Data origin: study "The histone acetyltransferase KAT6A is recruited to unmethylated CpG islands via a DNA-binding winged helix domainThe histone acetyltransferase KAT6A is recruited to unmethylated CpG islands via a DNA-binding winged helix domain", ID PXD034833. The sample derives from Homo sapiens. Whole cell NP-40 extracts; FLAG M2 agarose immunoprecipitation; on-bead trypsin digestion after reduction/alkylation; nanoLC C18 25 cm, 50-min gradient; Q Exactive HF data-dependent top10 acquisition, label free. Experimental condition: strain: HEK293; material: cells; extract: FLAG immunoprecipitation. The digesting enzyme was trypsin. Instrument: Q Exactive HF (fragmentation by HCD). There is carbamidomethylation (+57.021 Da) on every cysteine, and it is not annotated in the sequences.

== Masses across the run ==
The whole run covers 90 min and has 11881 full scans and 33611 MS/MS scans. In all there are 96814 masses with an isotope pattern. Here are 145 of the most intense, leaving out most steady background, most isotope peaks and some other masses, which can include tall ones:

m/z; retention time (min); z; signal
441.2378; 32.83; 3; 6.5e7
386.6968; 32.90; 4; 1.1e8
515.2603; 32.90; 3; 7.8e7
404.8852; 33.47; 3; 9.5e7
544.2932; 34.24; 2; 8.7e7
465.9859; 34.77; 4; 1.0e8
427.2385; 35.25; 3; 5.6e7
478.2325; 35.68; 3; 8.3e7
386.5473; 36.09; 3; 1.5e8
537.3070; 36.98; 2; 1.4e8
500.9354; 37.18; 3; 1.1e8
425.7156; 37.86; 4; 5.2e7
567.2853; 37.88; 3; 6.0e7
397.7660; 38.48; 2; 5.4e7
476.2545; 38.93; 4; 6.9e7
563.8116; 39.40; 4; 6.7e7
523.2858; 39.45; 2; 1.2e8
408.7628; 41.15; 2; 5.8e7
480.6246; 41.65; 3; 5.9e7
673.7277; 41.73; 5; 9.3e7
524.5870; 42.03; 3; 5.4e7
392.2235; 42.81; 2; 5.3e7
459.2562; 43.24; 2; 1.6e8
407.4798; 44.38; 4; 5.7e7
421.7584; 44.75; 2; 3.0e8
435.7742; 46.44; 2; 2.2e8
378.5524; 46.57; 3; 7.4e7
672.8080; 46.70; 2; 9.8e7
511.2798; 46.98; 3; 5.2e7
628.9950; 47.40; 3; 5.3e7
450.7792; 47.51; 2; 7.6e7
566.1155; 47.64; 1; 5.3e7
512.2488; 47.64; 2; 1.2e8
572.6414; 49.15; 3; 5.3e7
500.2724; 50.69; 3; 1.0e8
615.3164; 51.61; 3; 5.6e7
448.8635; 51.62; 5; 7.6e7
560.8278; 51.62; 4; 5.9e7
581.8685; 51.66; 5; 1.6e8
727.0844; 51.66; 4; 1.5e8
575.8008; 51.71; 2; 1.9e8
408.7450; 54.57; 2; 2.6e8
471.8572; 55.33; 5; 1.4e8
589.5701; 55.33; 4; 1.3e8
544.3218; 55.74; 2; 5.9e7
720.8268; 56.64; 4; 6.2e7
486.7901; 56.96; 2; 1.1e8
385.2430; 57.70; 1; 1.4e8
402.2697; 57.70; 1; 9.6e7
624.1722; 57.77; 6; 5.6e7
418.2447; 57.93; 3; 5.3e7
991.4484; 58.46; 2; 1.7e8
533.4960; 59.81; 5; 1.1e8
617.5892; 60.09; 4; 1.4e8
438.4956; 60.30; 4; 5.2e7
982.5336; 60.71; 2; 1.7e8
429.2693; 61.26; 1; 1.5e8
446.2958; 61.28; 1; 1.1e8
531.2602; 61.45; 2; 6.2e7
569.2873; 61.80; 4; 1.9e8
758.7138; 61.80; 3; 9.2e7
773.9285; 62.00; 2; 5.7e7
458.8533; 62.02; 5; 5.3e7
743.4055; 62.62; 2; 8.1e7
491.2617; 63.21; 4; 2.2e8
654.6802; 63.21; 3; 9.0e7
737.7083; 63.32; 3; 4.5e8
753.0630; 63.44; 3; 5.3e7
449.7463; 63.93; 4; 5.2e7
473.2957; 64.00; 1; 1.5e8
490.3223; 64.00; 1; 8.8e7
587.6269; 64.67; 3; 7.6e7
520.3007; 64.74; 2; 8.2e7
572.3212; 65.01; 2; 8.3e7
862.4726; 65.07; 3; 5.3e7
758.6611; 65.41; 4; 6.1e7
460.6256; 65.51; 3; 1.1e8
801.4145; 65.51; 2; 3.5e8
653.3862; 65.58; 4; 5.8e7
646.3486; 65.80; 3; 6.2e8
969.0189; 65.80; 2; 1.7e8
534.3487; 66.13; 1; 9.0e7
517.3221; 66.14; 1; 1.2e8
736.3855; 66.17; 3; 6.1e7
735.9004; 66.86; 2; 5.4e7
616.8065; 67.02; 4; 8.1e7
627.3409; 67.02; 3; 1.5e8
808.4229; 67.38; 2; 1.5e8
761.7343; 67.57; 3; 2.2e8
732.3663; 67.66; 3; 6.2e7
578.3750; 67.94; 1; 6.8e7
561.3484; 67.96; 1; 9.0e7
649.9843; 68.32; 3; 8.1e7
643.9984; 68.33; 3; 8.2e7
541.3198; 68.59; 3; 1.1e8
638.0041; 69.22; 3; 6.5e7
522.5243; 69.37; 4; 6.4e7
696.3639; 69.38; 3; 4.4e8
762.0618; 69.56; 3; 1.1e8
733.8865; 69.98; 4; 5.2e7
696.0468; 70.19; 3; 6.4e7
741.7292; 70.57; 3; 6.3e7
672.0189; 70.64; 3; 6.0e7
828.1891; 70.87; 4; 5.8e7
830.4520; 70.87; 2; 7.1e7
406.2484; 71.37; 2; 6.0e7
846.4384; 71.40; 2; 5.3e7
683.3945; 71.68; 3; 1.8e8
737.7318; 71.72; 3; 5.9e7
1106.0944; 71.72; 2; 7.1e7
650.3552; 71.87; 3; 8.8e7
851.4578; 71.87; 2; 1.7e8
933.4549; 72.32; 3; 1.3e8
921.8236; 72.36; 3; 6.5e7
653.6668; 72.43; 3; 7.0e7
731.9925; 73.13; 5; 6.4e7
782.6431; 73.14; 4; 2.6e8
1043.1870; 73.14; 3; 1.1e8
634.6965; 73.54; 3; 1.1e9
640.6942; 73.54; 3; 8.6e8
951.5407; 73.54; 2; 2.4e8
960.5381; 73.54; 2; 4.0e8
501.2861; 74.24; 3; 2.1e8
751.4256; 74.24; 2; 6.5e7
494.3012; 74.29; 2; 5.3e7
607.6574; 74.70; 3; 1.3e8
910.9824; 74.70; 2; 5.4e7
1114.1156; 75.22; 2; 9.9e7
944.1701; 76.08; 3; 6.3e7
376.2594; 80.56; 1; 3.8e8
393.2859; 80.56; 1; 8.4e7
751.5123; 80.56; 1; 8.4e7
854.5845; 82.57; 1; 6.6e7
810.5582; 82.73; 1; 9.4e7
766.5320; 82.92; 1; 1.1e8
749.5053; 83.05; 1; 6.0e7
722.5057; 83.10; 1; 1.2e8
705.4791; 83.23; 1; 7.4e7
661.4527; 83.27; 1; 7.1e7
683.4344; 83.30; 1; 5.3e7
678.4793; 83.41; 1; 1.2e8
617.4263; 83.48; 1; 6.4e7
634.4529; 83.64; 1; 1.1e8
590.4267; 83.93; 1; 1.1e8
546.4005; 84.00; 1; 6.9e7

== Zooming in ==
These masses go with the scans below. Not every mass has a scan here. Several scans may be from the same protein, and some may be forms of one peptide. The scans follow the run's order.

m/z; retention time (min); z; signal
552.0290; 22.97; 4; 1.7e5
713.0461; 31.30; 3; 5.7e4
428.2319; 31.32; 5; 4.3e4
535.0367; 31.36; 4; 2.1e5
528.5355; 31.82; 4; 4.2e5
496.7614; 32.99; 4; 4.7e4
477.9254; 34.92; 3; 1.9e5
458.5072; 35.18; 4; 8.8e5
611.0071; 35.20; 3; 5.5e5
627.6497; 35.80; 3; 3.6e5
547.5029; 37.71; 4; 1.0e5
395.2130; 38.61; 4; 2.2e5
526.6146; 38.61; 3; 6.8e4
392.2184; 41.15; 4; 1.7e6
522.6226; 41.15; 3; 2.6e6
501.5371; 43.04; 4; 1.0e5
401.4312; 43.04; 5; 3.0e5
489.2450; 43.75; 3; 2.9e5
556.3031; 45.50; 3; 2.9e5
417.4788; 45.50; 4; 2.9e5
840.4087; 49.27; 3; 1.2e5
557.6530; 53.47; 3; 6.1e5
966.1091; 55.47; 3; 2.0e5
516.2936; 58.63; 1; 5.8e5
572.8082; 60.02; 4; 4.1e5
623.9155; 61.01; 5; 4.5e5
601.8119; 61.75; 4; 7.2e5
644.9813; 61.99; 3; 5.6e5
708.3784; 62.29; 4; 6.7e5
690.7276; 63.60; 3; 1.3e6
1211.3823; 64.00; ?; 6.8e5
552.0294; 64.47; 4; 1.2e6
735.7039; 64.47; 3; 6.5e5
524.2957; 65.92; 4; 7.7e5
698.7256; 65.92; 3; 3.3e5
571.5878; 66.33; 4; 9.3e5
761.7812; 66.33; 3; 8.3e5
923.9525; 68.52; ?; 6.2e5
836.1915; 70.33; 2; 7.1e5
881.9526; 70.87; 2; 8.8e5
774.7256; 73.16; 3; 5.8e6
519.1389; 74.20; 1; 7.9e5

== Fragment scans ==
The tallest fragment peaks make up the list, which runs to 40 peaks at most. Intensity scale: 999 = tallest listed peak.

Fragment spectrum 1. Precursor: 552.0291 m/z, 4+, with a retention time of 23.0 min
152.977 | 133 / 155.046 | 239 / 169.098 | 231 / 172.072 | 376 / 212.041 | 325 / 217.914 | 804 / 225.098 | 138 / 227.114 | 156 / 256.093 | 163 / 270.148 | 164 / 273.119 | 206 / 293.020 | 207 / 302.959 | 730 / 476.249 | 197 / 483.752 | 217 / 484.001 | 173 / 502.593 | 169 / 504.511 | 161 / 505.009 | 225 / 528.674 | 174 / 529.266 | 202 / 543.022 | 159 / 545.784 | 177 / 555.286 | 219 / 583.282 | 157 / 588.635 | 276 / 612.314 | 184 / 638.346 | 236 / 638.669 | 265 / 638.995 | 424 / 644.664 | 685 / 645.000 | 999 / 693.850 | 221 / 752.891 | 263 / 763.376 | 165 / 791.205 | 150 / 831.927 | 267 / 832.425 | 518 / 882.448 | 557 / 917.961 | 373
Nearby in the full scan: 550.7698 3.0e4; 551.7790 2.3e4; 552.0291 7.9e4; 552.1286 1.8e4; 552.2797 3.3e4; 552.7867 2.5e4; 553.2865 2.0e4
Leading candidate: GNTPATGTTQGKKAEGTQNQSK via the M+1 peak, highly likely, 90%
Ions assigned: 155.046 [b2-NH3], 172.072 [b2], 256.093 [b3-NH3], 270.148 [int TPA], 273.119 [b3], 476.249 [y4], 483.752 [y19++++], 484.001 [y19++++ isotope], 529.266 [int PATGTT], 545.784 [y10++], 588.635 [y17+++], 612.314 [y18+++], 638.346 [y12++], 644.664 [y19+++], 645.000 [y19+++ isotope], 693.850 [y13-NH3++], 752.891 [y14++], 831.927 [y16++], 832.425 [y16++ isotope], 882.448 [y17++], 917.961 [y18++]

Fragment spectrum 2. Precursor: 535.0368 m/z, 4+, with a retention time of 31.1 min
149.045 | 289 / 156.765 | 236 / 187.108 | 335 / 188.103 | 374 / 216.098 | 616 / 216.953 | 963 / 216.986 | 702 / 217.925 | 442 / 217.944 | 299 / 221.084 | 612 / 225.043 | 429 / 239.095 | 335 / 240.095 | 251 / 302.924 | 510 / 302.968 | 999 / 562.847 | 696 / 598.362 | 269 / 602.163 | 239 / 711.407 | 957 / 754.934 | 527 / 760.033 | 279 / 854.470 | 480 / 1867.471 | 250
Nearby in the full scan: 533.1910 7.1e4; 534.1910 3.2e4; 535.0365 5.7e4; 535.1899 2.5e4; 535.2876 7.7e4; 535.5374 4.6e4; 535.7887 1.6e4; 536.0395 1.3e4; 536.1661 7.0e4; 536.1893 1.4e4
Leading candidate: NTDVAQSPEAPKQEAPAKKK, highly likely, 90%
Ions assigned: 188.103 [a2], 216.098 [b2], 562.847 [y10++], 598.362 [y11++], 711.407 [y13++], 754.934 [y14++], 854.470 [y16++]

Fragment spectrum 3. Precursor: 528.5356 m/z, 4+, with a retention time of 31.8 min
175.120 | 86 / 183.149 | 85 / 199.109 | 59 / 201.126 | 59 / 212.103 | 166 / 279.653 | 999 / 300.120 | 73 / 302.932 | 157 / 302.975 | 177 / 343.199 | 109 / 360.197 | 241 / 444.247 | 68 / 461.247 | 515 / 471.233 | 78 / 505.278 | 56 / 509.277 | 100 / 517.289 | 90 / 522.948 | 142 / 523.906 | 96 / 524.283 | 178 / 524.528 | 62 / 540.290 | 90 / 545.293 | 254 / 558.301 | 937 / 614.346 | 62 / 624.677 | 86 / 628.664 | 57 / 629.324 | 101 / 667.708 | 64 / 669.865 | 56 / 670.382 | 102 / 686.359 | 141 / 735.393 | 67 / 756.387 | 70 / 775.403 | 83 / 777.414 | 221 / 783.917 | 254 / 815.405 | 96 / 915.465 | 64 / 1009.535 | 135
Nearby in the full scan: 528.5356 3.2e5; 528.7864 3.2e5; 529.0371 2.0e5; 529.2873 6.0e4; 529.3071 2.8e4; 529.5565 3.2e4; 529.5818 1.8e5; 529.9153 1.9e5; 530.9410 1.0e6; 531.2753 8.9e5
Leading candidate: KVDTTPNQGKKVEGAPTQGR, almost certain, 99%
Ions assigned: 175.120 [y1], 199.109 [int TP], 212.103 [int PN], 279.653 [y5++], 343.199 [b3], 360.197 [y3], 444.247 [b4], 461.247 [y4], 471.233 [b9++], 522.948 [y15+++], 524.283 [parent-NH3++++], 540.290 [y5-H2O], 545.293 [b5], 558.301 [y5], 614.346 [y12++], 628.664 [y18+++], 669.865 [y13-NH3++], 686.359 [y7], 735.393 [y14++], 756.387 [b7], 775.403 [y15-NH3++], 777.414 [b15++], 783.917 [y15++], 815.405 [y8]

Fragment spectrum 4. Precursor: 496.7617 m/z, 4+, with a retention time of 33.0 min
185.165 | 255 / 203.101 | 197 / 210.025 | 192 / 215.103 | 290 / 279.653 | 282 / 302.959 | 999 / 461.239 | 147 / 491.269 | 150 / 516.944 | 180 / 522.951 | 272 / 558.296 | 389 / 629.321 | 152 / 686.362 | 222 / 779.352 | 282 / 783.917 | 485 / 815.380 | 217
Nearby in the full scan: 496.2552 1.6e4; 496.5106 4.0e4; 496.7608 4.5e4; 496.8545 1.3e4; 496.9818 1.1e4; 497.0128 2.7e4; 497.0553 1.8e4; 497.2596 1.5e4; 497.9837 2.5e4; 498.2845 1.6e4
Leading candidate: VDTTPNQGKKVEGAPTQGR via the M+1 peak, highly likely, 90%
Ions assigned: 203.101 [int TT], 215.103 [b2], 279.653 [y5++], 461.239 [y4], 522.951 [y15+++], 558.296 [y5], 686.362 [y7], 783.917 [y15++]

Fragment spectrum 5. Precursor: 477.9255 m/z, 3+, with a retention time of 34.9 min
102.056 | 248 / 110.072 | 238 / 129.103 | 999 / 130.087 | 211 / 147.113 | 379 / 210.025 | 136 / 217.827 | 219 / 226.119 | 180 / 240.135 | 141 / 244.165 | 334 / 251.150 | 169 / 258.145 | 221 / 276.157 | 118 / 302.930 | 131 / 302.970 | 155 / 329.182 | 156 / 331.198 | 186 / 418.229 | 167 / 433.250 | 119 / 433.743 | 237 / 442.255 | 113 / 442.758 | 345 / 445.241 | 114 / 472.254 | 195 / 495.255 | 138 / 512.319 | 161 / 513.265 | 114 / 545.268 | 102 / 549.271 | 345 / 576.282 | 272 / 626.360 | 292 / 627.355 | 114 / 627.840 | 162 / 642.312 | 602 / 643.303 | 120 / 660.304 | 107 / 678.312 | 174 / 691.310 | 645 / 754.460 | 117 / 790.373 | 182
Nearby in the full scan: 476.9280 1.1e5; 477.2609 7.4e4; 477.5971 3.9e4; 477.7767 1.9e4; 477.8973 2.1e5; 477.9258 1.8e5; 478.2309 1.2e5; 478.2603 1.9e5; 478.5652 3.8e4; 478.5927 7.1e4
Leading candidate: LRELNKEMAAEK, almost certain, 99%
Ions assigned: 102.056 [imm(E)], 129.103 [y1-H2O], 130.087 [y1-NH3], 147.113 [y1], 258.145 [y2-H2O], 276.157 [y2], 329.182 [y3-H2O], 418.229 [y4], 433.250 [b7-H2O++], 433.743 [b7-NH3++], 442.255 [b7++], 472.254 [parent-NH3+++], 512.319 [b4], 549.271 [y5], 626.360 [b5], 660.304 [y6-H2O], 678.312 [y6], 754.460 [b6]
Probable second peptide in the scan: KAEPSEVDMNSPK [z=3] - 244.165 [y2], 331.198 [y3], 445.241 [y4], 513.265 [b5], 576.282 [y5], 642.312 [b6], 691.310 [y6], 790.373 [y7]

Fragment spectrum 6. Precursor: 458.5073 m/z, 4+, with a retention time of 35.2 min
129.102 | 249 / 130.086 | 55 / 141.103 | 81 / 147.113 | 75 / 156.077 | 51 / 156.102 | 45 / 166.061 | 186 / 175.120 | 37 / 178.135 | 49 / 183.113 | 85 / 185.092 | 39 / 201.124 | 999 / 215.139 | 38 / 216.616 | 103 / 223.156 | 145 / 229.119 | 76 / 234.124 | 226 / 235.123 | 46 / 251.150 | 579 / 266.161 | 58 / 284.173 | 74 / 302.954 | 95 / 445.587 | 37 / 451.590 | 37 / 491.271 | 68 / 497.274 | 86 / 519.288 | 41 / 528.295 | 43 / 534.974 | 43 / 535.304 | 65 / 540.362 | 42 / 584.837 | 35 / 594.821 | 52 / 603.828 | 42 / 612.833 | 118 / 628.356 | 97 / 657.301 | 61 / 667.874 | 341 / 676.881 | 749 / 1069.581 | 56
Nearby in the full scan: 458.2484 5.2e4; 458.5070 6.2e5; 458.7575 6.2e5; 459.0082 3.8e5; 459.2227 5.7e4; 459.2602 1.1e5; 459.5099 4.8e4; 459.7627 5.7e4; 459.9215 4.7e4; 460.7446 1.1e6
Leading candidate: DLLHPSLEEEKKKHK, almost certain, 99%
Ions assigned: 129.102 [y1-H2O], 130.086 [y1-NH3], 147.113 [y1], 185.092 [int PS], 201.124 [a2], 223.156 [int LH-CO], 229.119 [b2], 251.150 [int LH], 266.161 [y2-H2O], 284.173 [y2], 451.590 [y11+++], 497.274 [y12+++], 519.288 [y8-H2O++], 528.295 [y8++], 534.974 [y13+++], 535.304 [y13+++ isotope], 540.362 [y4], 584.837 [y9++], 628.356 [y10++], 667.874 [y11-H2O++], 676.881 [y11++]

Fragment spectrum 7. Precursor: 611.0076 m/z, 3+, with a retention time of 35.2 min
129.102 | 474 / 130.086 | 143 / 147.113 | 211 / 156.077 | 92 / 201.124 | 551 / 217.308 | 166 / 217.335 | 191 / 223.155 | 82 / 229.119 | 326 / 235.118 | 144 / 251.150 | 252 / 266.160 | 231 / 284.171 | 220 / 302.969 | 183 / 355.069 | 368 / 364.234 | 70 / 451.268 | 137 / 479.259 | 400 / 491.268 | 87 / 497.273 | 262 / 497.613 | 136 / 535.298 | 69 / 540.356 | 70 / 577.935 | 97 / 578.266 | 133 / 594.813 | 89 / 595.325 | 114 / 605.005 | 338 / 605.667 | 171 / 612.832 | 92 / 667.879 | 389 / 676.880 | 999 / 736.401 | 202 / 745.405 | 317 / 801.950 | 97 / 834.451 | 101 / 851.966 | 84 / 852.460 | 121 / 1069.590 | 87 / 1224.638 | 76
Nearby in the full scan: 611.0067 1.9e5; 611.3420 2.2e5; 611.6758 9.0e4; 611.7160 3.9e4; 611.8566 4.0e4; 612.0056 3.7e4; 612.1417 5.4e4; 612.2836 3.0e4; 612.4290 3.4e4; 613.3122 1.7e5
The same neutral mass as scan 6, at another charge and at about the same time. Recurring here: scan 6's b2, y1, y2, y4, y11++ and y12+++.
Leading candidate: DLLHPSLEEEKKKHK, highly likely, 90%
Ions assigned: 129.102 [y1-H2O], 130.086 [y1-NH3], 147.113 [y1], 201.124 [a2], 223.155 [int LH-CO], 229.119 [b2], 235.118 [int HP], 251.150 [int LH], 266.160 [y2-H2O], 284.171 [y2], 364.234 [int LLH], 451.268 [a4], 479.259 [b4], 497.273 [y12+++], 540.356 [y4], 605.005 [parent-H2O+++], 667.879 [y11-H2O++], 676.880 [y11++], 736.401 [y12-H2O++], 745.405 [y12++], 801.950 [y13++], 834.451 [b14-NH3++]

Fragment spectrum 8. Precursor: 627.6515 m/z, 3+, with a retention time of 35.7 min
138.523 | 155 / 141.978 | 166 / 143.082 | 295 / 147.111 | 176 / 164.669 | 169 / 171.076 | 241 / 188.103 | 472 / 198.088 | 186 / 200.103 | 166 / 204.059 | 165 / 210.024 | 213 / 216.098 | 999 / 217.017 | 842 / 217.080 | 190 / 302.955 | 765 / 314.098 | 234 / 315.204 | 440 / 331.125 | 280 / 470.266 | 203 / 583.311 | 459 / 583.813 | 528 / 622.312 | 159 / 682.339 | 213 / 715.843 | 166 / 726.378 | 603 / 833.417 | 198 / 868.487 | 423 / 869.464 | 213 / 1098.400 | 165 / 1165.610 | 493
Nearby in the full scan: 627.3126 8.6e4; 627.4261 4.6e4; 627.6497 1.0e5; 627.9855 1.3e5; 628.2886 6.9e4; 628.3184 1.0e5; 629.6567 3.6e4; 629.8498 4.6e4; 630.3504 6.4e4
Against scan 2, this peptide measures about 256.19 Da lighter. Shared peaks include scan 2's b2. Shifted by that mass, divided by the ion's charge: that scan's y11++ to 470.266 (y9++ here), y13++ to 583.311 (y11++ here), y16++ to 726.378 (y14++ here).
Leading candidate: NTDVAQSPEAPKQEAPAK, highly likely, 90%
Ions assigned: 147.111 [y1], 188.103 [a2], 198.088 [b2-H2O], 200.103 [int AQ], 216.098 [b2], 217.080 [int TD], 314.098 [b3-NH3], 315.204 [y3], 331.125 [b3], 470.266 [y9++], 583.311 [y11++], 583.813 [y11++ isotope], 682.339 [y13-NH3++], 726.378 [y14++], 833.417 [y16++], 868.487 [y8], 1165.610 [y11]

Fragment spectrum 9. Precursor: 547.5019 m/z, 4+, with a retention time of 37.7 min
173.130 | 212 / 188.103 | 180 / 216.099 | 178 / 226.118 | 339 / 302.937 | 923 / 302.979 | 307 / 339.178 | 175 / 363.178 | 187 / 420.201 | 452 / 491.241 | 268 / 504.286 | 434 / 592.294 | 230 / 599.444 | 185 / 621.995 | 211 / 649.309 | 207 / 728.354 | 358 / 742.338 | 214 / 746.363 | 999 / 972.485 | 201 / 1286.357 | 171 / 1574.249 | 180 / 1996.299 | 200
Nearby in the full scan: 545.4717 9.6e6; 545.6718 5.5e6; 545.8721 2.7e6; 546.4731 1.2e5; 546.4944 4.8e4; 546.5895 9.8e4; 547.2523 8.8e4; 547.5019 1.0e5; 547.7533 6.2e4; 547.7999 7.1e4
Leading candidate: NTCFSPDHKQPQPGTAGGMR via the M+1 peak, highly likely, 90%
Ions assigned: 188.103 [a2], 216.099 [b2], 226.118 [int QP], 363.178 [y3], 420.201 [y4], 491.241 [y5], 592.294 [y6], 649.309 [y7], 728.354 [y8-H2O], 746.363 [y8]

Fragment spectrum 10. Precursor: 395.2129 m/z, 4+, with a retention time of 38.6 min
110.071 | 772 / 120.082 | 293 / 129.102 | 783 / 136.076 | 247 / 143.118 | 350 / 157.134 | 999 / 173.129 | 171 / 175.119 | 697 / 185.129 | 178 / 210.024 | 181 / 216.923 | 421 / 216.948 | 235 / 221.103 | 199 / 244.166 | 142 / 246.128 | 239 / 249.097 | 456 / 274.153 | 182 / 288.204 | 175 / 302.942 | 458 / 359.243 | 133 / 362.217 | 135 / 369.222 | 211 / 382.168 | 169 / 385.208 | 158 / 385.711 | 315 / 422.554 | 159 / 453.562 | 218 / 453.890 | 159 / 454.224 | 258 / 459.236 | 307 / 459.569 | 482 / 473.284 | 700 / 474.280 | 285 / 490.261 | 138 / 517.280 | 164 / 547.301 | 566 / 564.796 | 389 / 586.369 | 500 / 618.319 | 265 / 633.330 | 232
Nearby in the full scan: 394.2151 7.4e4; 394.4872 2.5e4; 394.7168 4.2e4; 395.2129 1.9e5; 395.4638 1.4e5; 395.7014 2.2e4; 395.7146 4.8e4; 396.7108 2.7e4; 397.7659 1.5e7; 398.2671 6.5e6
Leading candidate: ALQHYQNHLNIAR, almost certain, 99%
Ions assigned: 110.071 [imm(H)], 136.076 [imm(Y)], 157.134 [a2], 175.119 [y1], 185.129 [b2], 359.243 [y3], 362.217 [y6++], 422.554 [y10+++], 473.284 [y4], 564.796 [y9++], 586.369 [y5], 633.330 [y10++]

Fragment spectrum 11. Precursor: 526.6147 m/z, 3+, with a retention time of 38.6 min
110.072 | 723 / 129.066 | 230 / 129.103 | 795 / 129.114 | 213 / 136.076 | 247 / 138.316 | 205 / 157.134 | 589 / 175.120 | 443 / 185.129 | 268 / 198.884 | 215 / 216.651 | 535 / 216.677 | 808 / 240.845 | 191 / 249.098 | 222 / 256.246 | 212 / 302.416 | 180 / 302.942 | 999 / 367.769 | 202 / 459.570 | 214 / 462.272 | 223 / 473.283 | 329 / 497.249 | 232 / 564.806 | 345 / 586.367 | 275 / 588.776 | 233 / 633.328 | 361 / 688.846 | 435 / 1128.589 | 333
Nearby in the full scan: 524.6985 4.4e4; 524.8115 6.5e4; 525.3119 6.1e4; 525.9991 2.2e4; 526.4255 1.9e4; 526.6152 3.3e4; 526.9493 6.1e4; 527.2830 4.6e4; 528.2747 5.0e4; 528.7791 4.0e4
Same neutral mass as scan 10, in a different charge state and at about the same time. Shared peaks include scan 10's b2, y1, y4, y5, y9++ and y10++.
Leading candidate: ALQHYQNHLNIAR, almost certain, 99%
Ions assigned: 110.072 [imm(H)], 129.114 [imm(R)], 136.076 [imm(Y)], 157.134 [a2], 175.120 [y1], 185.129 [b2], 473.283 [y4], 564.806 [y9++], 586.367 [y5], 633.328 [y10++], 688.846 [y11-NH3++], 1128.589 [y9]

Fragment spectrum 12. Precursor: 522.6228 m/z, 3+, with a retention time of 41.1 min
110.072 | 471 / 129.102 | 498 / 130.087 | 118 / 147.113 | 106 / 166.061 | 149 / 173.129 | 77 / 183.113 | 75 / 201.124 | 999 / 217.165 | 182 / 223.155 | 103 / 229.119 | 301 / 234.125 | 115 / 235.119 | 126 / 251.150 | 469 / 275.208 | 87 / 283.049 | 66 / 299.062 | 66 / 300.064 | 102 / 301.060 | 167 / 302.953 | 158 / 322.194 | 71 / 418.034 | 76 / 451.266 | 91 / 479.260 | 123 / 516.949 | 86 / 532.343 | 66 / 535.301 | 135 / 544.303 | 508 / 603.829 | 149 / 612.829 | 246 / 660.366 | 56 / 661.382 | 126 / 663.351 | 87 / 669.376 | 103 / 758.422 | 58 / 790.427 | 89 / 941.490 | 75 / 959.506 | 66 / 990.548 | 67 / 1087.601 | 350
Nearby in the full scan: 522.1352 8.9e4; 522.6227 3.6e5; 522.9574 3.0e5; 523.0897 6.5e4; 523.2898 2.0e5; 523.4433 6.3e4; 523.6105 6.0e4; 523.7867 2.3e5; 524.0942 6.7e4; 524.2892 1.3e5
Against scan 6, this peptide measures about 265.15 Da lighter. Shared peaks include that scan's b2 and y1. Shifted by that mass, divided by the ion's charge: scan 6's y4 to 275.208 (y2 here), y11++ to 544.303 (y9++ here).
Leading candidate: DLLHPSLEEEKKK, almost certain, 99%
Ions assigned: 110.072 [imm(H)], 129.102 [y1-H2O], 130.087 [y1-NH3], 147.113 [y1], 201.124 [a2], 223.155 [int LH-CO], 229.119 [b2], 235.119 [int HP], 251.150 [int LH], 275.208 [y2], 322.194 [y5-H2O++], 451.266 [a4], 479.260 [b4], 516.949 [parent-NH3+++], 532.343 [y4], 535.301 [y9-H2O++], 544.303 [y9++], 603.829 [y10-H2O++], 612.829 [y10++], 660.366 [y11-H2O++], 661.382 [y5], 663.351 [b6], 669.376 [y11++], 758.422 [b7-H2O], 790.427 [y6], 990.548 [y8], 1087.601 [y9]

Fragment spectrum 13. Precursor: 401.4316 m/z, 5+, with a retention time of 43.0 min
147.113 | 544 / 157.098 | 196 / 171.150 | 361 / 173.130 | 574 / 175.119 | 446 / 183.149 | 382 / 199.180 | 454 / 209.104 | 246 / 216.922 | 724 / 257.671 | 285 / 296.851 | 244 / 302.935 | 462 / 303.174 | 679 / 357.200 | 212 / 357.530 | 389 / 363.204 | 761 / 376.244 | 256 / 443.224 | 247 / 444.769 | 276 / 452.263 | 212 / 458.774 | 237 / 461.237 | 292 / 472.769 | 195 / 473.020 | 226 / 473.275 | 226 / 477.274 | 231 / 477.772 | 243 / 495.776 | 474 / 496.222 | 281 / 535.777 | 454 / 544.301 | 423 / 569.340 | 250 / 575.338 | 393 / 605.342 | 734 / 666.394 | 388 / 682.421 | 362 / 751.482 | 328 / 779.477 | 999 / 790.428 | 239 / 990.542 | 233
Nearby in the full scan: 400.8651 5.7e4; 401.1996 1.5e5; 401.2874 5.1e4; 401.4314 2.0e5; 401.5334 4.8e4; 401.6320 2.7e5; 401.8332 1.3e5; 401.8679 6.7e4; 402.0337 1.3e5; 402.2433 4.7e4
Against scan 12, the neutral mass is about 437.28 Da heavier. Recurring here: scan 12's y1, y6, y8 and y9++. Moved by the same mass: that scan's b2 to 666.394 (b6 here).
Leading candidate: PLARDLLHPSLEEEKKK, highly likely, 90%
Ions assigned: 147.113 [y1], 183.149 [a2], 257.671 [y4-H2O++], 363.204 [y9+++], 452.263 [y7++], 458.774 [b8++], 495.776 [y8++], 544.301 [y9++], 666.394 [b6], 751.482 [a7], 779.477 [b7], 790.428 [y6], 990.542 [y8]

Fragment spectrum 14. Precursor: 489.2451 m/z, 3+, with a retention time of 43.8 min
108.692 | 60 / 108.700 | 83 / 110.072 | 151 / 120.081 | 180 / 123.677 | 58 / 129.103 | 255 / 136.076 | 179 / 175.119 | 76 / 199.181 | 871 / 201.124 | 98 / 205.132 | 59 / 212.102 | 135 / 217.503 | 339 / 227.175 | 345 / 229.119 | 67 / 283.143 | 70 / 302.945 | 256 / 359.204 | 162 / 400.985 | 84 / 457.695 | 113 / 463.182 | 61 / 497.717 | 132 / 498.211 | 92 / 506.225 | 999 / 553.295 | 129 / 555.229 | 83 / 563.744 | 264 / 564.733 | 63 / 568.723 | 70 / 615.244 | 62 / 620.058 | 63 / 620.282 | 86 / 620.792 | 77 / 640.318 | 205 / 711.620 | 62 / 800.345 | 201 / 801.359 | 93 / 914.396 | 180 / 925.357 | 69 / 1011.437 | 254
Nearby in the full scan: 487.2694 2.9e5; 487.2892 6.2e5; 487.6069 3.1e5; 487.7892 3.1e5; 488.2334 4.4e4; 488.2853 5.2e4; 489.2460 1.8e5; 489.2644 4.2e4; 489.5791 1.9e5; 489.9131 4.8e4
Leading candidate: LLIDPNCSGHSPR, almost certain, 99%
Ions assigned: 110.072 [imm(H)], 175.119 [y1], 199.181 [a2], 201.124 [int ID-CO], 212.102 [int PN], 227.175 [b2], 229.119 [int ID], 359.204 [y3], 457.695 [y8++], 497.717 [y9-NH3++], 506.225 [y9++], 553.295 [y5], 555.229 [y10-NH3++], 563.744 [y10++], 620.282 [y11++], 640.318 [y6], 800.345 [y7], 914.396 [y8], 1011.437 [y9]

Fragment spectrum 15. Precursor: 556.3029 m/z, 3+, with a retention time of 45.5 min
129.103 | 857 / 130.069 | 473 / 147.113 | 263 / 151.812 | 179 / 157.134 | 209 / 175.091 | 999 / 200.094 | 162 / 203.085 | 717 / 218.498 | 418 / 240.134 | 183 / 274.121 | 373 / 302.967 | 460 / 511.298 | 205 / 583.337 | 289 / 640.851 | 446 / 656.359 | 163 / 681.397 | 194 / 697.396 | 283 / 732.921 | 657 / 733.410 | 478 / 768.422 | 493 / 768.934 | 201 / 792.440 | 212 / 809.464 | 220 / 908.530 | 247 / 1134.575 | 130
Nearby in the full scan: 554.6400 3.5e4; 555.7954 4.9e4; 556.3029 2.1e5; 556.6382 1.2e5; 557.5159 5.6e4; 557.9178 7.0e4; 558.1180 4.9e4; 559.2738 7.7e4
Leading candidate: MAAIDEKVQAVHNLK, almost certain, 99%
Ions assigned: 129.103 [y1-H2O], 147.113 [y1], 175.091 [a2], 203.085 [b2], 274.121 [b3], 511.298 [y4], 583.337 [y10++], 640.851 [y11++], 681.397 [y6], 697.396 [y12++], 732.921 [y13++], 768.422 [y14++], 792.440 [y7-NH3], 809.464 [y7], 908.530 [y8]

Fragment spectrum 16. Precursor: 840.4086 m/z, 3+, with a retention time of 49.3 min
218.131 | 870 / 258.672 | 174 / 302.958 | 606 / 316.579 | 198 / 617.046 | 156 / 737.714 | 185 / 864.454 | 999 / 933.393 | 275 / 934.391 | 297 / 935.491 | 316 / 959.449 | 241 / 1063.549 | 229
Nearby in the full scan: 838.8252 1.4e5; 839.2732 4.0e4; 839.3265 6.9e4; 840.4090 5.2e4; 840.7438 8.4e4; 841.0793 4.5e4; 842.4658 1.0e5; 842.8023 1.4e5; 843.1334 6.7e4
Leading candidate: SGGQVSKSNNPEDGVQAPSSTAVFR, about even, 60%
Ions assigned: 864.454 [y8], 935.491 [y9], 959.449 [b10], 1063.549 [y10]

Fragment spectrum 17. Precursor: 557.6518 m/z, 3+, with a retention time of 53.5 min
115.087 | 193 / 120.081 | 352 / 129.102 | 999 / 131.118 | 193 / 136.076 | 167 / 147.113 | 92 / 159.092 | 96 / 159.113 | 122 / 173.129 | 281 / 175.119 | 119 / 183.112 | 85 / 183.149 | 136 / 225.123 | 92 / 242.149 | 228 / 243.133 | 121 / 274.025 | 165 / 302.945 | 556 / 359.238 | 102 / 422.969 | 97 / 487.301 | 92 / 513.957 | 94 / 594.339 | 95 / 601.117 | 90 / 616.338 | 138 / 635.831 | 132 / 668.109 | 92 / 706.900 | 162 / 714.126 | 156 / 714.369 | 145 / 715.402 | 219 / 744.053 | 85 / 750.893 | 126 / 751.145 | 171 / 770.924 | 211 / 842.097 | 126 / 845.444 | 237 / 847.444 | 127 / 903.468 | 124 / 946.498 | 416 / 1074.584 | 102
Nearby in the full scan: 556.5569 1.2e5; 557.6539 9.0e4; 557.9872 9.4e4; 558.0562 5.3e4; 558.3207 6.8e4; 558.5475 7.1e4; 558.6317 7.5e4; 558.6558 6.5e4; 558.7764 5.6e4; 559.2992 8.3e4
Leading candidate: LQELLKTTQEQLAR, almost certain, 99%
Ions assigned: 175.119 [y1], 225.123 [b2-NH3], 242.149 [b2], 359.238 [y3], 487.301 [y4], 594.339 [y10++], 616.338 [y5], 706.900 [y12-NH3++], 715.402 [y12++], 770.924 [y13-NH3++], 845.444 [y7], 946.498 [y8], 1074.584 [y9]

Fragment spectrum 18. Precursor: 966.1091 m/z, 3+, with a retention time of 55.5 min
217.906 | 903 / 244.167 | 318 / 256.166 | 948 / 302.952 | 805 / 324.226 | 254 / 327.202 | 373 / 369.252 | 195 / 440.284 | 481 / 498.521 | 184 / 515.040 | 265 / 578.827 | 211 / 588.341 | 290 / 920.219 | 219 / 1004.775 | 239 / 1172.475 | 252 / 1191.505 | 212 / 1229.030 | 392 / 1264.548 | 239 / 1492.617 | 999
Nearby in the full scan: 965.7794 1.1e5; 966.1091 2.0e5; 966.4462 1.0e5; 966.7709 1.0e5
Leading candidate: LAALALASSEN[Deamidated]SSSTPEECEEMSEKPK, more likely than not, 75%
Ions assigned: 244.167 [y2], 256.166 [b3], 327.202 [int AALA], 369.252 [b4], 440.284 [b5], 588.341 [y5], 1172.475 [y21++], 1229.030 [y22++], 1264.548 [y23++], 1492.617 [y12]

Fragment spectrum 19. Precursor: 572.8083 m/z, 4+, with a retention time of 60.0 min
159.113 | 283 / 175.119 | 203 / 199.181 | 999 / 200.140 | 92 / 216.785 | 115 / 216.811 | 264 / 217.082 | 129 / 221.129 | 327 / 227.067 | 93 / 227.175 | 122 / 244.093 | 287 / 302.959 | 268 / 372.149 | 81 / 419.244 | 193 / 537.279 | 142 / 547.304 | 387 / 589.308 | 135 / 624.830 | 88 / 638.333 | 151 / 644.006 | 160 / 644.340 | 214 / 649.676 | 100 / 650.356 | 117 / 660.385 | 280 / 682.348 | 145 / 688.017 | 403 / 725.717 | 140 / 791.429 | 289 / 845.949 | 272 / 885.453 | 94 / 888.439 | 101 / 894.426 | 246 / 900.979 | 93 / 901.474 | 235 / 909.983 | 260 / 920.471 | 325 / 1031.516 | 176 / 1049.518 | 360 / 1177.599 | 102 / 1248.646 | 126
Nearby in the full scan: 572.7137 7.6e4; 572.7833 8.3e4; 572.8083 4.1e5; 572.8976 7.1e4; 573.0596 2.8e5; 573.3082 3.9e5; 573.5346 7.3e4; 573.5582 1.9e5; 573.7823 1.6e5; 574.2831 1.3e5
Leading candidate: LIDQQSNKLAKEEMLQMIR, almost certain, 99%
Ions assigned: 175.119 [y1], 199.181 [a2], 200.140 [int AK], 227.175 [b2], 244.093 [int DQ], 372.149 [int DQQ], 419.244 [y3], 547.304 [y4], 589.308 [y9++], 624.830 [y10++], 649.676 [y16+++], 660.385 [y5], 688.017 [y17+++], 725.717 [y18+++], 791.429 [y6], 845.949 [y14++], 900.979 [y15-H2O++], 901.474 [y15-NH3++], 909.983 [y15++], 920.471 [y7], 1031.516 [y17++], 1049.518 [y8], 1177.599 [y9], 1248.646 [y10]

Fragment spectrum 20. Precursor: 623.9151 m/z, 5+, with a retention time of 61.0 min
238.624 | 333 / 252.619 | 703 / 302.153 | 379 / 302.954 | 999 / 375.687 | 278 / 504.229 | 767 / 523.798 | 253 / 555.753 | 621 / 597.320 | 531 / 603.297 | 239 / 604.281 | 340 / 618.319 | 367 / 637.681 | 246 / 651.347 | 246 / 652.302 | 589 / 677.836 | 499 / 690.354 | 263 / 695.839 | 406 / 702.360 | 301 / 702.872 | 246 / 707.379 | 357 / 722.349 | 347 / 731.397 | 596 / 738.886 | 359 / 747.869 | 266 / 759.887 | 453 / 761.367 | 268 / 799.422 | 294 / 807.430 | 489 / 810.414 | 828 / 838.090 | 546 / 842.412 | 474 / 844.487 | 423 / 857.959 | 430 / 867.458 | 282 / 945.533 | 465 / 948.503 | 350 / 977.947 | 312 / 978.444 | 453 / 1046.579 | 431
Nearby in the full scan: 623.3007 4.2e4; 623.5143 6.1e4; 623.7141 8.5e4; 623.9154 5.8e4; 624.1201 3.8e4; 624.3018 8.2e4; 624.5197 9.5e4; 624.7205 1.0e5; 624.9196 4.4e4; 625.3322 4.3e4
Leading candidate: HGATHVFASKESELTDEDITTILERGEK via the M+2 peak, highly likely, 90%
Ions assigned: 252.619 [b5++], 302.153 [b6++], 375.687 [b7++], 504.229 [b5], 523.798 [y9++], 603.297 [b6], 618.319 [y5], 652.302 [b18+++], 702.360 [y12++], 731.397 [y6], 747.869 [b14++], 759.887 [y13++], 810.414 [y14++], 844.487 [y7], 857.959 [y15-H2O++], 945.533 [y8], 977.947 [b18++], 978.444 [b18++ isotope], 1046.579 [y9]

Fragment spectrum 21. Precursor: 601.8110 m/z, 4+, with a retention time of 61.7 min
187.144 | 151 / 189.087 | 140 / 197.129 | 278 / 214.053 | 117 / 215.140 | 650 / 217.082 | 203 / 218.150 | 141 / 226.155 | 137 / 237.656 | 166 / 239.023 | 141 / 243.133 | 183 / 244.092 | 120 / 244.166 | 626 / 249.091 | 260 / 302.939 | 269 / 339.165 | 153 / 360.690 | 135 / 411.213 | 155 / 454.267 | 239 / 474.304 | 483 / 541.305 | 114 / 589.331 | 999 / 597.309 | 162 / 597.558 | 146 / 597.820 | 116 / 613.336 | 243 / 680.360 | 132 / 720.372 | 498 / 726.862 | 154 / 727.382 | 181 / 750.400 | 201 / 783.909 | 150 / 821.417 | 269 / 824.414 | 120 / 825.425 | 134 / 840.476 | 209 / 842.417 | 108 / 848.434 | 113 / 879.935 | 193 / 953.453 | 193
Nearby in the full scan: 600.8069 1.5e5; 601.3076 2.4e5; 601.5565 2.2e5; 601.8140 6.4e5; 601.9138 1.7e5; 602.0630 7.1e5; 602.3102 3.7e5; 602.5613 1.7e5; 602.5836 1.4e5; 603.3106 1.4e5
Leading candidate: ELNEDKLEKLEELTMDGAKAK, highly likely, 90%
Ions assigned: 215.140 [a2], 218.150 [y2], 237.656 [y5++], 243.133 [b2], 244.092 [int NE], 339.165 [b3-H2O], 360.690 [y7++], 411.213 [y8++], 474.304 [y5], 589.331 [y6], 597.309 [parent-H2O++++], 597.558 [parent-NH3++++], 597.820 [b10-H2O++], 720.372 [y7], 726.862 [b12-H2O++], 821.417 [y8], 824.414 [b7-H2O], 953.453 [b8-H2O]

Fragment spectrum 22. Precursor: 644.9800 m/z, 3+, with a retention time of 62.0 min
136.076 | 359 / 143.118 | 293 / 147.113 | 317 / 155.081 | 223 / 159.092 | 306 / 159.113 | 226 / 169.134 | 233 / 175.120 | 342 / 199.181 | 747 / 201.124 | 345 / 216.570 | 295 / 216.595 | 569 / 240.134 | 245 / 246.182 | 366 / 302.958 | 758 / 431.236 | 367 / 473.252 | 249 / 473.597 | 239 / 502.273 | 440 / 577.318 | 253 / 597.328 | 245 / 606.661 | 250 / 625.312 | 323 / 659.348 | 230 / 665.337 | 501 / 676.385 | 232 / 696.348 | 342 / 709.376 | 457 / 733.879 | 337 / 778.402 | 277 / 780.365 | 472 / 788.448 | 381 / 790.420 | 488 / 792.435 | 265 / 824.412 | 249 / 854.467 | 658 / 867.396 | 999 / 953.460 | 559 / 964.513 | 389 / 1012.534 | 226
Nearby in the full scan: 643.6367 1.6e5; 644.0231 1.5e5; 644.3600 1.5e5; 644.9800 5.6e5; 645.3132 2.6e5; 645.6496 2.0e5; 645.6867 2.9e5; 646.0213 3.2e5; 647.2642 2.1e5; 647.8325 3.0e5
Leading candidate: THLCIAQELSDYAAQGR, almost certain, 99%
Ions assigned: 136.076 [imm(Y)], 175.120 [y1], 431.236 [y4], 502.273 [y5], 625.312 [b5], 665.337 [y6], 696.348 [b6], 780.365 [y7], 824.412 [b7], 867.396 [y8], 953.460 [b8]

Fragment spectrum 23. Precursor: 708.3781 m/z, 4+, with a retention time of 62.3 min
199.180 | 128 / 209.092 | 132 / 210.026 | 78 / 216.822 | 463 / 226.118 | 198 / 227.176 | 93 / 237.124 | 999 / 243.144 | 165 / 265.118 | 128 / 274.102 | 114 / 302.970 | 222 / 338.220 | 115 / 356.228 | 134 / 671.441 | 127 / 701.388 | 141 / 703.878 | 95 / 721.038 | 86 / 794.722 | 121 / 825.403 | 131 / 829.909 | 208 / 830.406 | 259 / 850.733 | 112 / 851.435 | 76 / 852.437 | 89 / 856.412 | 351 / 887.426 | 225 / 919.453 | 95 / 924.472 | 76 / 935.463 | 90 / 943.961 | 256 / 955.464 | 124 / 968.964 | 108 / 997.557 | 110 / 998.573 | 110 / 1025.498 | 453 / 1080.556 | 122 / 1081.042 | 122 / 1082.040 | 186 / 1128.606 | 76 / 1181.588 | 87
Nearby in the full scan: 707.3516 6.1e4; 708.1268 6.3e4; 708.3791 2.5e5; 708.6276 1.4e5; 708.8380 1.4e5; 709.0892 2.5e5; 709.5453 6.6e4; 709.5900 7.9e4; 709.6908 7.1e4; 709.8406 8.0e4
Leading candidate: NKLISNPTNFNHIAHMGPGDGIQILK via the M+1 peak, highly likely, 85%
Ions assigned: 226.118 [b2-NH3], 243.144 [b2], 338.220 [b3-H2O], 356.228 [b3], 671.441 [y6], 703.878 [parent-NH3++++], 851.435 [b15++], 924.472 [y17++], 997.557 [y10], 1080.556 [y20++], 1128.606 [y11]

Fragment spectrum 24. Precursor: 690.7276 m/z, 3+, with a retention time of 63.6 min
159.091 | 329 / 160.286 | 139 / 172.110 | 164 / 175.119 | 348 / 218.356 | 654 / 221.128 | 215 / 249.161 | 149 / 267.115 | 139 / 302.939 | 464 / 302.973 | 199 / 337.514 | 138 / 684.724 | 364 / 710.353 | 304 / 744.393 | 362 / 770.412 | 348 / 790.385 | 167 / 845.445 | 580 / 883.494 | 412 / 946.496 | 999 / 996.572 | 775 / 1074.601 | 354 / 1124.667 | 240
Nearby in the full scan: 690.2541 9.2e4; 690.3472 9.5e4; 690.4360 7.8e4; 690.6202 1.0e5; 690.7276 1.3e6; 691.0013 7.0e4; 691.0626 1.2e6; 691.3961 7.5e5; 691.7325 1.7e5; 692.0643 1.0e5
Against scan 17, the neutral mass is about 399.23 Da heavier. Recurring here: that scan's y1, y7, y8 and y9.
Leading candidate: AATRLQELLKTTQEQLAR, highly likely, 90%
Ions assigned: 175.119 [y1], 684.724 [parent-H2O+++], 744.393 [y6], 770.412 [b7], 845.445 [y7], 883.494 [b8], 946.496 [y8], 996.572 [b9], 1074.601 [y9], 1124.667 [b10]

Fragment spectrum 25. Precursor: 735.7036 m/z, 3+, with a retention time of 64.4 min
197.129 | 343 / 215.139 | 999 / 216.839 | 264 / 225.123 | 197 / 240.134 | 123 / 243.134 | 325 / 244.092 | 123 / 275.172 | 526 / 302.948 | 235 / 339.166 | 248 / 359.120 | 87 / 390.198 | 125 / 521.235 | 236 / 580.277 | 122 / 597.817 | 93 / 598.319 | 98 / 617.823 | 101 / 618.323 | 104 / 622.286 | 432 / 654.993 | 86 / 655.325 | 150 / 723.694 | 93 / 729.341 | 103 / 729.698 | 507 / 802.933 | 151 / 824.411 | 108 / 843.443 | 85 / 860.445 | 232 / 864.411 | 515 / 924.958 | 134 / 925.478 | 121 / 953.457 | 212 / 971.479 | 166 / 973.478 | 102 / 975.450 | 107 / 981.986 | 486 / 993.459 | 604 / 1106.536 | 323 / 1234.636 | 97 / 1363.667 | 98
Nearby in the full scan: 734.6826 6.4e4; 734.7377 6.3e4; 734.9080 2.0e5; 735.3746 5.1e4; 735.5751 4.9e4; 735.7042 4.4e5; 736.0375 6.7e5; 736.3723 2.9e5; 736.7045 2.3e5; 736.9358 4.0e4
Compared with scan 21, the neutral mass is about 199.13 Da lighter. Recurring here: scan 21's b2. Moved by the same mass: scan 21's y5 to 275.172 (y3 here), y6 to 390.198 (y4 here), y7 to 521.235 (y5 here), y8 to 622.286 (y6 here).
Leading candidate: ELNEDKLEKLEELTMDGAK, almost certain, 99%
Ions assigned: 215.139 [a2], 225.123 [b2-H2O], 243.134 [b2], 244.092 [int NE], 275.172 [y3], 339.166 [b3-H2O], 359.120 [int NED], 390.198 [y4], 521.235 [y5], 597.817 [b10-H2O++], 598.319 [b10-NH3++], 617.823 [y11++], 618.323 [y11++ isotope], 622.286 [y6], 654.993 [y17+++], 655.325 [y17+++ isotope], 729.341 [b6], 729.698 [parent-H2O+++], 802.933 [y14++], 824.411 [b7-H2O], 860.445 [y15++], 864.411 [y8], 924.958 [y16++], 953.457 [b8-H2O], 971.479 [b8], 973.478 [y17-NH3++], 975.450 [y9-H2O], 981.986 [y17++], 993.459 [y9], 1106.536 [y10], 1234.636 [y11], 1363.667 [y12]

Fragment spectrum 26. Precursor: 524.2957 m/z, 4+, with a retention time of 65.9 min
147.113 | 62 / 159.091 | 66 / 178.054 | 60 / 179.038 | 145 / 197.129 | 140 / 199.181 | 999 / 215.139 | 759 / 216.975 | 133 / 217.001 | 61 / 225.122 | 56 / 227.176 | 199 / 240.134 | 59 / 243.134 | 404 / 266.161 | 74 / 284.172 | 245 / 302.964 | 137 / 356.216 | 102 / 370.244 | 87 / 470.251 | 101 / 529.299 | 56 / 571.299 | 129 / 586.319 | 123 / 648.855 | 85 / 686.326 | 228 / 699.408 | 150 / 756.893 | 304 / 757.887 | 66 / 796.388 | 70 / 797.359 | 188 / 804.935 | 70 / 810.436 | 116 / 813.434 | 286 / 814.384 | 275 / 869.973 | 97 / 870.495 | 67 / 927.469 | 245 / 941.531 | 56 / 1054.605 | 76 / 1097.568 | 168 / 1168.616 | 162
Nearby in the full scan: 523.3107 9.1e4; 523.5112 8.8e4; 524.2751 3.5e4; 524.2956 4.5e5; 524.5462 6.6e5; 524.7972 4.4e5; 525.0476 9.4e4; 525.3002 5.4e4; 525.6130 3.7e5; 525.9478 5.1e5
Leading candidate: LIEILSEKAGIIQDTWHK, almost certain, 99%
Ions assigned: 147.113 [y1], 159.091 [imm(W)], 199.181 [a2], 215.139 [int IE-CO], 225.122 [int IE-H2O], 227.176 [b2], 243.134 [int IE], 266.161 [y2-H2O], 284.172 [y2], 356.216 [b3], 370.244 [int KAGI], 470.251 [y3], 571.299 [y4], 648.855 [y11++], 686.326 [y5], 756.893 [y13++], 797.359 [y6-NH3], 813.434 [y14++], 814.384 [y6], 869.973 [y15++], 927.469 [y7], 1054.605 [b10], 1097.568 [y9], 1168.616 [y10]

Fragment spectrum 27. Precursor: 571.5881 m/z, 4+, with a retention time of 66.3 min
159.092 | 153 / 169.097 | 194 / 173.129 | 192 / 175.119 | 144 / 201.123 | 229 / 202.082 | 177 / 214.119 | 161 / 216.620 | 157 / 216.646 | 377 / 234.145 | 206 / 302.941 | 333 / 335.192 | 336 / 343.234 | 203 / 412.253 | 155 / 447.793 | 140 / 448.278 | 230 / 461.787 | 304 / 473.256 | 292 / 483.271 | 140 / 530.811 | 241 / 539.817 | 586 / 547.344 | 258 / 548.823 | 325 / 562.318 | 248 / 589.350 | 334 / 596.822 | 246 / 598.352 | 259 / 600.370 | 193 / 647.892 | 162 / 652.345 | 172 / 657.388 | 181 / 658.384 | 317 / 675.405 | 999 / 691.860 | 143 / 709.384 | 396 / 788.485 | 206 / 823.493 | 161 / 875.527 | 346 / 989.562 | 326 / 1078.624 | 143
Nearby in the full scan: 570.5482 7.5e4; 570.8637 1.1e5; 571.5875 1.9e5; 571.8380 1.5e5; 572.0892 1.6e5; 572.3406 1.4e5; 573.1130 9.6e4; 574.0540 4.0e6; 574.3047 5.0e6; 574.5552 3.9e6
Leading candidate: KVAKVEPAVSSVVNSIQVLTSK, almost certain, 99%
Ions assigned: 159.092 [y3-H2O++], 169.097 [int PA], 173.129 [int SI-CO], 201.123 [int SI], 202.082 [int NS], 214.119 [int VN], 234.145 [y2], 335.192 [y3], 412.253 [b8++], 448.278 [y4], 461.787 [b9++], 539.817 [b11-H2O++], 547.344 [y5], 548.823 [b11++], 589.350 [b12-H2O++], 598.352 [b12++], 647.892 [b13++], 657.388 [y6-H2O], 658.384 [y6-NH3], 675.405 [y6], 788.485 [y7], 823.493 [b8], 875.527 [y8], 989.562 [y9], 1078.624 [b11-H2O]

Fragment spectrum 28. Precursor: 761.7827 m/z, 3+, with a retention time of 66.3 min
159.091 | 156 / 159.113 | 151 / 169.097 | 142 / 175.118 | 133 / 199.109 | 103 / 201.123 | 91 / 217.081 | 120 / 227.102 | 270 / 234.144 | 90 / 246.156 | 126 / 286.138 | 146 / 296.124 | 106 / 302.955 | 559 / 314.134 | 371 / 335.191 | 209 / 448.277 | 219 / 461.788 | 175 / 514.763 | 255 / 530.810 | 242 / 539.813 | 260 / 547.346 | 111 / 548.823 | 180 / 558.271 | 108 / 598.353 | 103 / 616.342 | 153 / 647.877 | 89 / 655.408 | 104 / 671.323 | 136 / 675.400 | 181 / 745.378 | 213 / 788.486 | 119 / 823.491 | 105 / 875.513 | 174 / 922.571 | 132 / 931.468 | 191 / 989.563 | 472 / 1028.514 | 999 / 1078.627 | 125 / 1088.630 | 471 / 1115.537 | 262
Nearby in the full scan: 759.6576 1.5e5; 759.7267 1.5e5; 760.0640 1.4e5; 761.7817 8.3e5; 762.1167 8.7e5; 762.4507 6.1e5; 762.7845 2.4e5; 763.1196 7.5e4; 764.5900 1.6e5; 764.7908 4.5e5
The same neutral mass as scan 27, in a different charge state and at about the same time. Shared peaks include that scan's y2, y3, y4, y5, y6, y7, y8 and y9.
Leading candidate: KVAKVEPAVSSVVNSIQVLTSK, almost certain, 99%
Ions assigned: 234.144 [y2], 335.191 [y3], 448.277 [y4], 461.788 [b9++], 539.813 [b11-H2O++], 547.346 [y5], 548.823 [b11++], 598.353 [b12++], 655.408 [b6], 675.400 [y6], 788.486 [y7], 823.491 [b8], 875.513 [y8], 922.571 [b9], 989.563 [y9], 1078.627 [b11-H2O], 1088.630 [y10]

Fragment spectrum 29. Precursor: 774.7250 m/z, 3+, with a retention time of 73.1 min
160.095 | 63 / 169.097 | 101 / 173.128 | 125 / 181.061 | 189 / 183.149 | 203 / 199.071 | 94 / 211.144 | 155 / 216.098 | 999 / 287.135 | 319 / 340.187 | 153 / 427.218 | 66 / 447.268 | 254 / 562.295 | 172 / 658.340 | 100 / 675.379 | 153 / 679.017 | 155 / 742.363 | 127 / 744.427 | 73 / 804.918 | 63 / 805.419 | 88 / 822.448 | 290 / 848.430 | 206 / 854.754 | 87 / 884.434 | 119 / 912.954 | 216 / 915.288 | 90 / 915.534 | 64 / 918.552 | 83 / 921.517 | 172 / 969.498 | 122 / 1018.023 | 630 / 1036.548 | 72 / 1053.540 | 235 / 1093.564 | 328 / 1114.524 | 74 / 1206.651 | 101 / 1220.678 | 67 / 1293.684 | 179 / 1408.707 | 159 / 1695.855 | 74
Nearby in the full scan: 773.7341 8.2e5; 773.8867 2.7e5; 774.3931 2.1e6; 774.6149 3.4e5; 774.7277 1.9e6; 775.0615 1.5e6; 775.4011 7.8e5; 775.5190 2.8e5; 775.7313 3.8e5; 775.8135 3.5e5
Leading candidate: SQAPLESSLDSLGDVFLDSGRK via the M+1 peak, highly likely, 90%
Ions assigned: 169.097 [int AP], 183.149 [int PL-CO], 199.071 [b2-NH3], 211.144 [int PL], 216.098 [b2], 287.135 [b3], 340.187 [int PLE], 427.218 [int PLES], 447.268 [y4], 562.295 [y5], 675.379 [y6], 679.017 [y19+++], 804.918 [y15++], 805.419 [y7-NH3], 822.448 [y7], 848.430 [y16++], 912.954 [y17++], 921.517 [y8], 969.498 [y18++], 1018.023 [y19++], 1036.548 [y9], 1053.540 [y20++], 1093.564 [y10], 1206.651 [y11], 1293.684 [y12], 1408.707 [y13], 1695.855 [y16]

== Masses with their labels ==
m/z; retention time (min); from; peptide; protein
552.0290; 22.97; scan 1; GNTPATGTTQGKKAEGTQNQSK via the M+1 peak; RRBP1
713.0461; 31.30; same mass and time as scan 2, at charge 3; NTDVAQSPEAPKQEAPAKKK; RRBP1
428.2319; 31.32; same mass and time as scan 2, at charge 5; NTDVAQSPEAPKQEAPAKKK; RRBP1
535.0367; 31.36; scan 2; NTDVAQSPEAPKQEAPAKKK; RRBP1
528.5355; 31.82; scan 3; KVDTTPNQGKKVEGAPTQGR; RRBP1
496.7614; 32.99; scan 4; VDTTPNQGKKVEGAPTQGR via the M+1 peak; RRBP1
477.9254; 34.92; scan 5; LRELNKEMAAEK; RRBP1
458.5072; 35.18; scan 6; DLLHPSLEEEKKKHK; RPS27L
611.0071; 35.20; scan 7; DLLHPSLEEEKKKHK; RPS27L
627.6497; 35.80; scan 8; NTDVAQSPEAPKQEAPAK; RRBP1
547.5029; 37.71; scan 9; NTCFSPDHKQPQPGTAGGMR via the M+1 peak; TTC28
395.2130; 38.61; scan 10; ALQHYQNHLNIAR; TTC28
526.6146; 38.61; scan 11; ALQHYQNHLNIAR; TTC28
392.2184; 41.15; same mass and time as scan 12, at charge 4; DLLHPSLEEEKKK; RPS27L
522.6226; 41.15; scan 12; DLLHPSLEEEKKK; RPS27L
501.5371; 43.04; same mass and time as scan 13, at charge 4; PLARDLLHPSLEEEKKK; RPS27L
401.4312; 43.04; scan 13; PLARDLLHPSLEEEKKK; RPS27L
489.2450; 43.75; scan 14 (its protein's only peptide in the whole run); LLIDPNCSGHSPR; DGCR8 (rests on one peptide)
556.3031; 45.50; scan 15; MAAIDEKVQAVHNLK; TTC28
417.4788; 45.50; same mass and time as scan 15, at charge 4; MAAIDEKVQAVHNLK; TTC28
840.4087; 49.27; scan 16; SGGQVSKSNNPEDGVQAPSSTAVFR (uncertain); TTC28, if the peptide is right
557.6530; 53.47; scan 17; LQELLKTTQEQLAR; RRBP1
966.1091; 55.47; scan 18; LAALALASSEN[Deamidated]SSSTPEECEEMSEKPK (uncertain); NOP56, if the peptide is right
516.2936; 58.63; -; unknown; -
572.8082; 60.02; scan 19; LIDQQSNKLAKEEMLQMIR; SMARCA1
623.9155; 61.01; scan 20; HGATHVFASKESELTDEDITTILERGEK via the M+2 peak; SMARCA1
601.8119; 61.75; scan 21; ELNEDKLEKLEELTMDGAKAK; NOP56
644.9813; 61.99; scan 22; THLCIAQELSDYAAQGR; TTC28
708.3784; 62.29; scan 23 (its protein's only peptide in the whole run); NKLISNPTNFNHIAHMGPGDGIQILK via the M+1 peak; CDC42BPA (rests on one peptide)
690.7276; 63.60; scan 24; AATRLQELLKTTQEQLAR; RRBP1
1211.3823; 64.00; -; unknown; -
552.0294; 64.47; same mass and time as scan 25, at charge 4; ELNEDKLEKLEELTMDGAK; NOP56
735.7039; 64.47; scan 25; ELNEDKLEKLEELTMDGAK; NOP56
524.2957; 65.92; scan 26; LIEILSEKAGIIQDTWHK; RRBP1
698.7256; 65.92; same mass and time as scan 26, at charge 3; LIEILSEKAGIIQDTWHK; RRBP1
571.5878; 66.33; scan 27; KVAKVEPAVSSVVNSIQVLTSK; RRBP1
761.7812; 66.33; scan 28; KVAKVEPAVSSVVNSIQVLTSK; RRBP1
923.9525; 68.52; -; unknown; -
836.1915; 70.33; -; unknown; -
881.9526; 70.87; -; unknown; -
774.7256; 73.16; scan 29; SQAPLESSLDSLGDVFLDSGRK via the M+1 peak; NUMA1
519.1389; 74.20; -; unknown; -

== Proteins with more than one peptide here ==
- Scans 1, 2, 3, 4, 5, 8, 17, 24, 26, 27 and 28: 10 peptides of Ribosome-binding protein 1 (RRBP1, Q9P2E9). These scans cover residues 145-166, 189-210, 271-290, 609-628, 670-687, 723-734 and 1366-1383 of its 1410 residues.
- Scans 6, 7, 12 and 13: 3 peptides of Ribosomal protein eS27-like (RPS27L, Q71UM5). These scans cover residues 2-20 of its 84 residues.
- Scans 9, 10, 11, 15 and 22: 4 peptides of Tetratricopeptide repeat protein 28 (TTC28, Q96AY4). These scans cover residues 499-515, 573-585, 2075-2094 and 2347-2361 of its 2481 residues. Scan 16 may belong here too.
- Scans 19 and 20: 2 peptides of SWI/SNF-related matrix-associated actin-dependent regulator of chromatin subfamily A member 1 (SMARCA1, P28370). These scans cover residues 640-686 of its 1042 residues.
- Scans 21 and 25: 2 peptides of Nucleolar protein 56 (NOP56, O00567). These scans cover residues 222-242 of its 594 residues. Scan 18 may belong here too.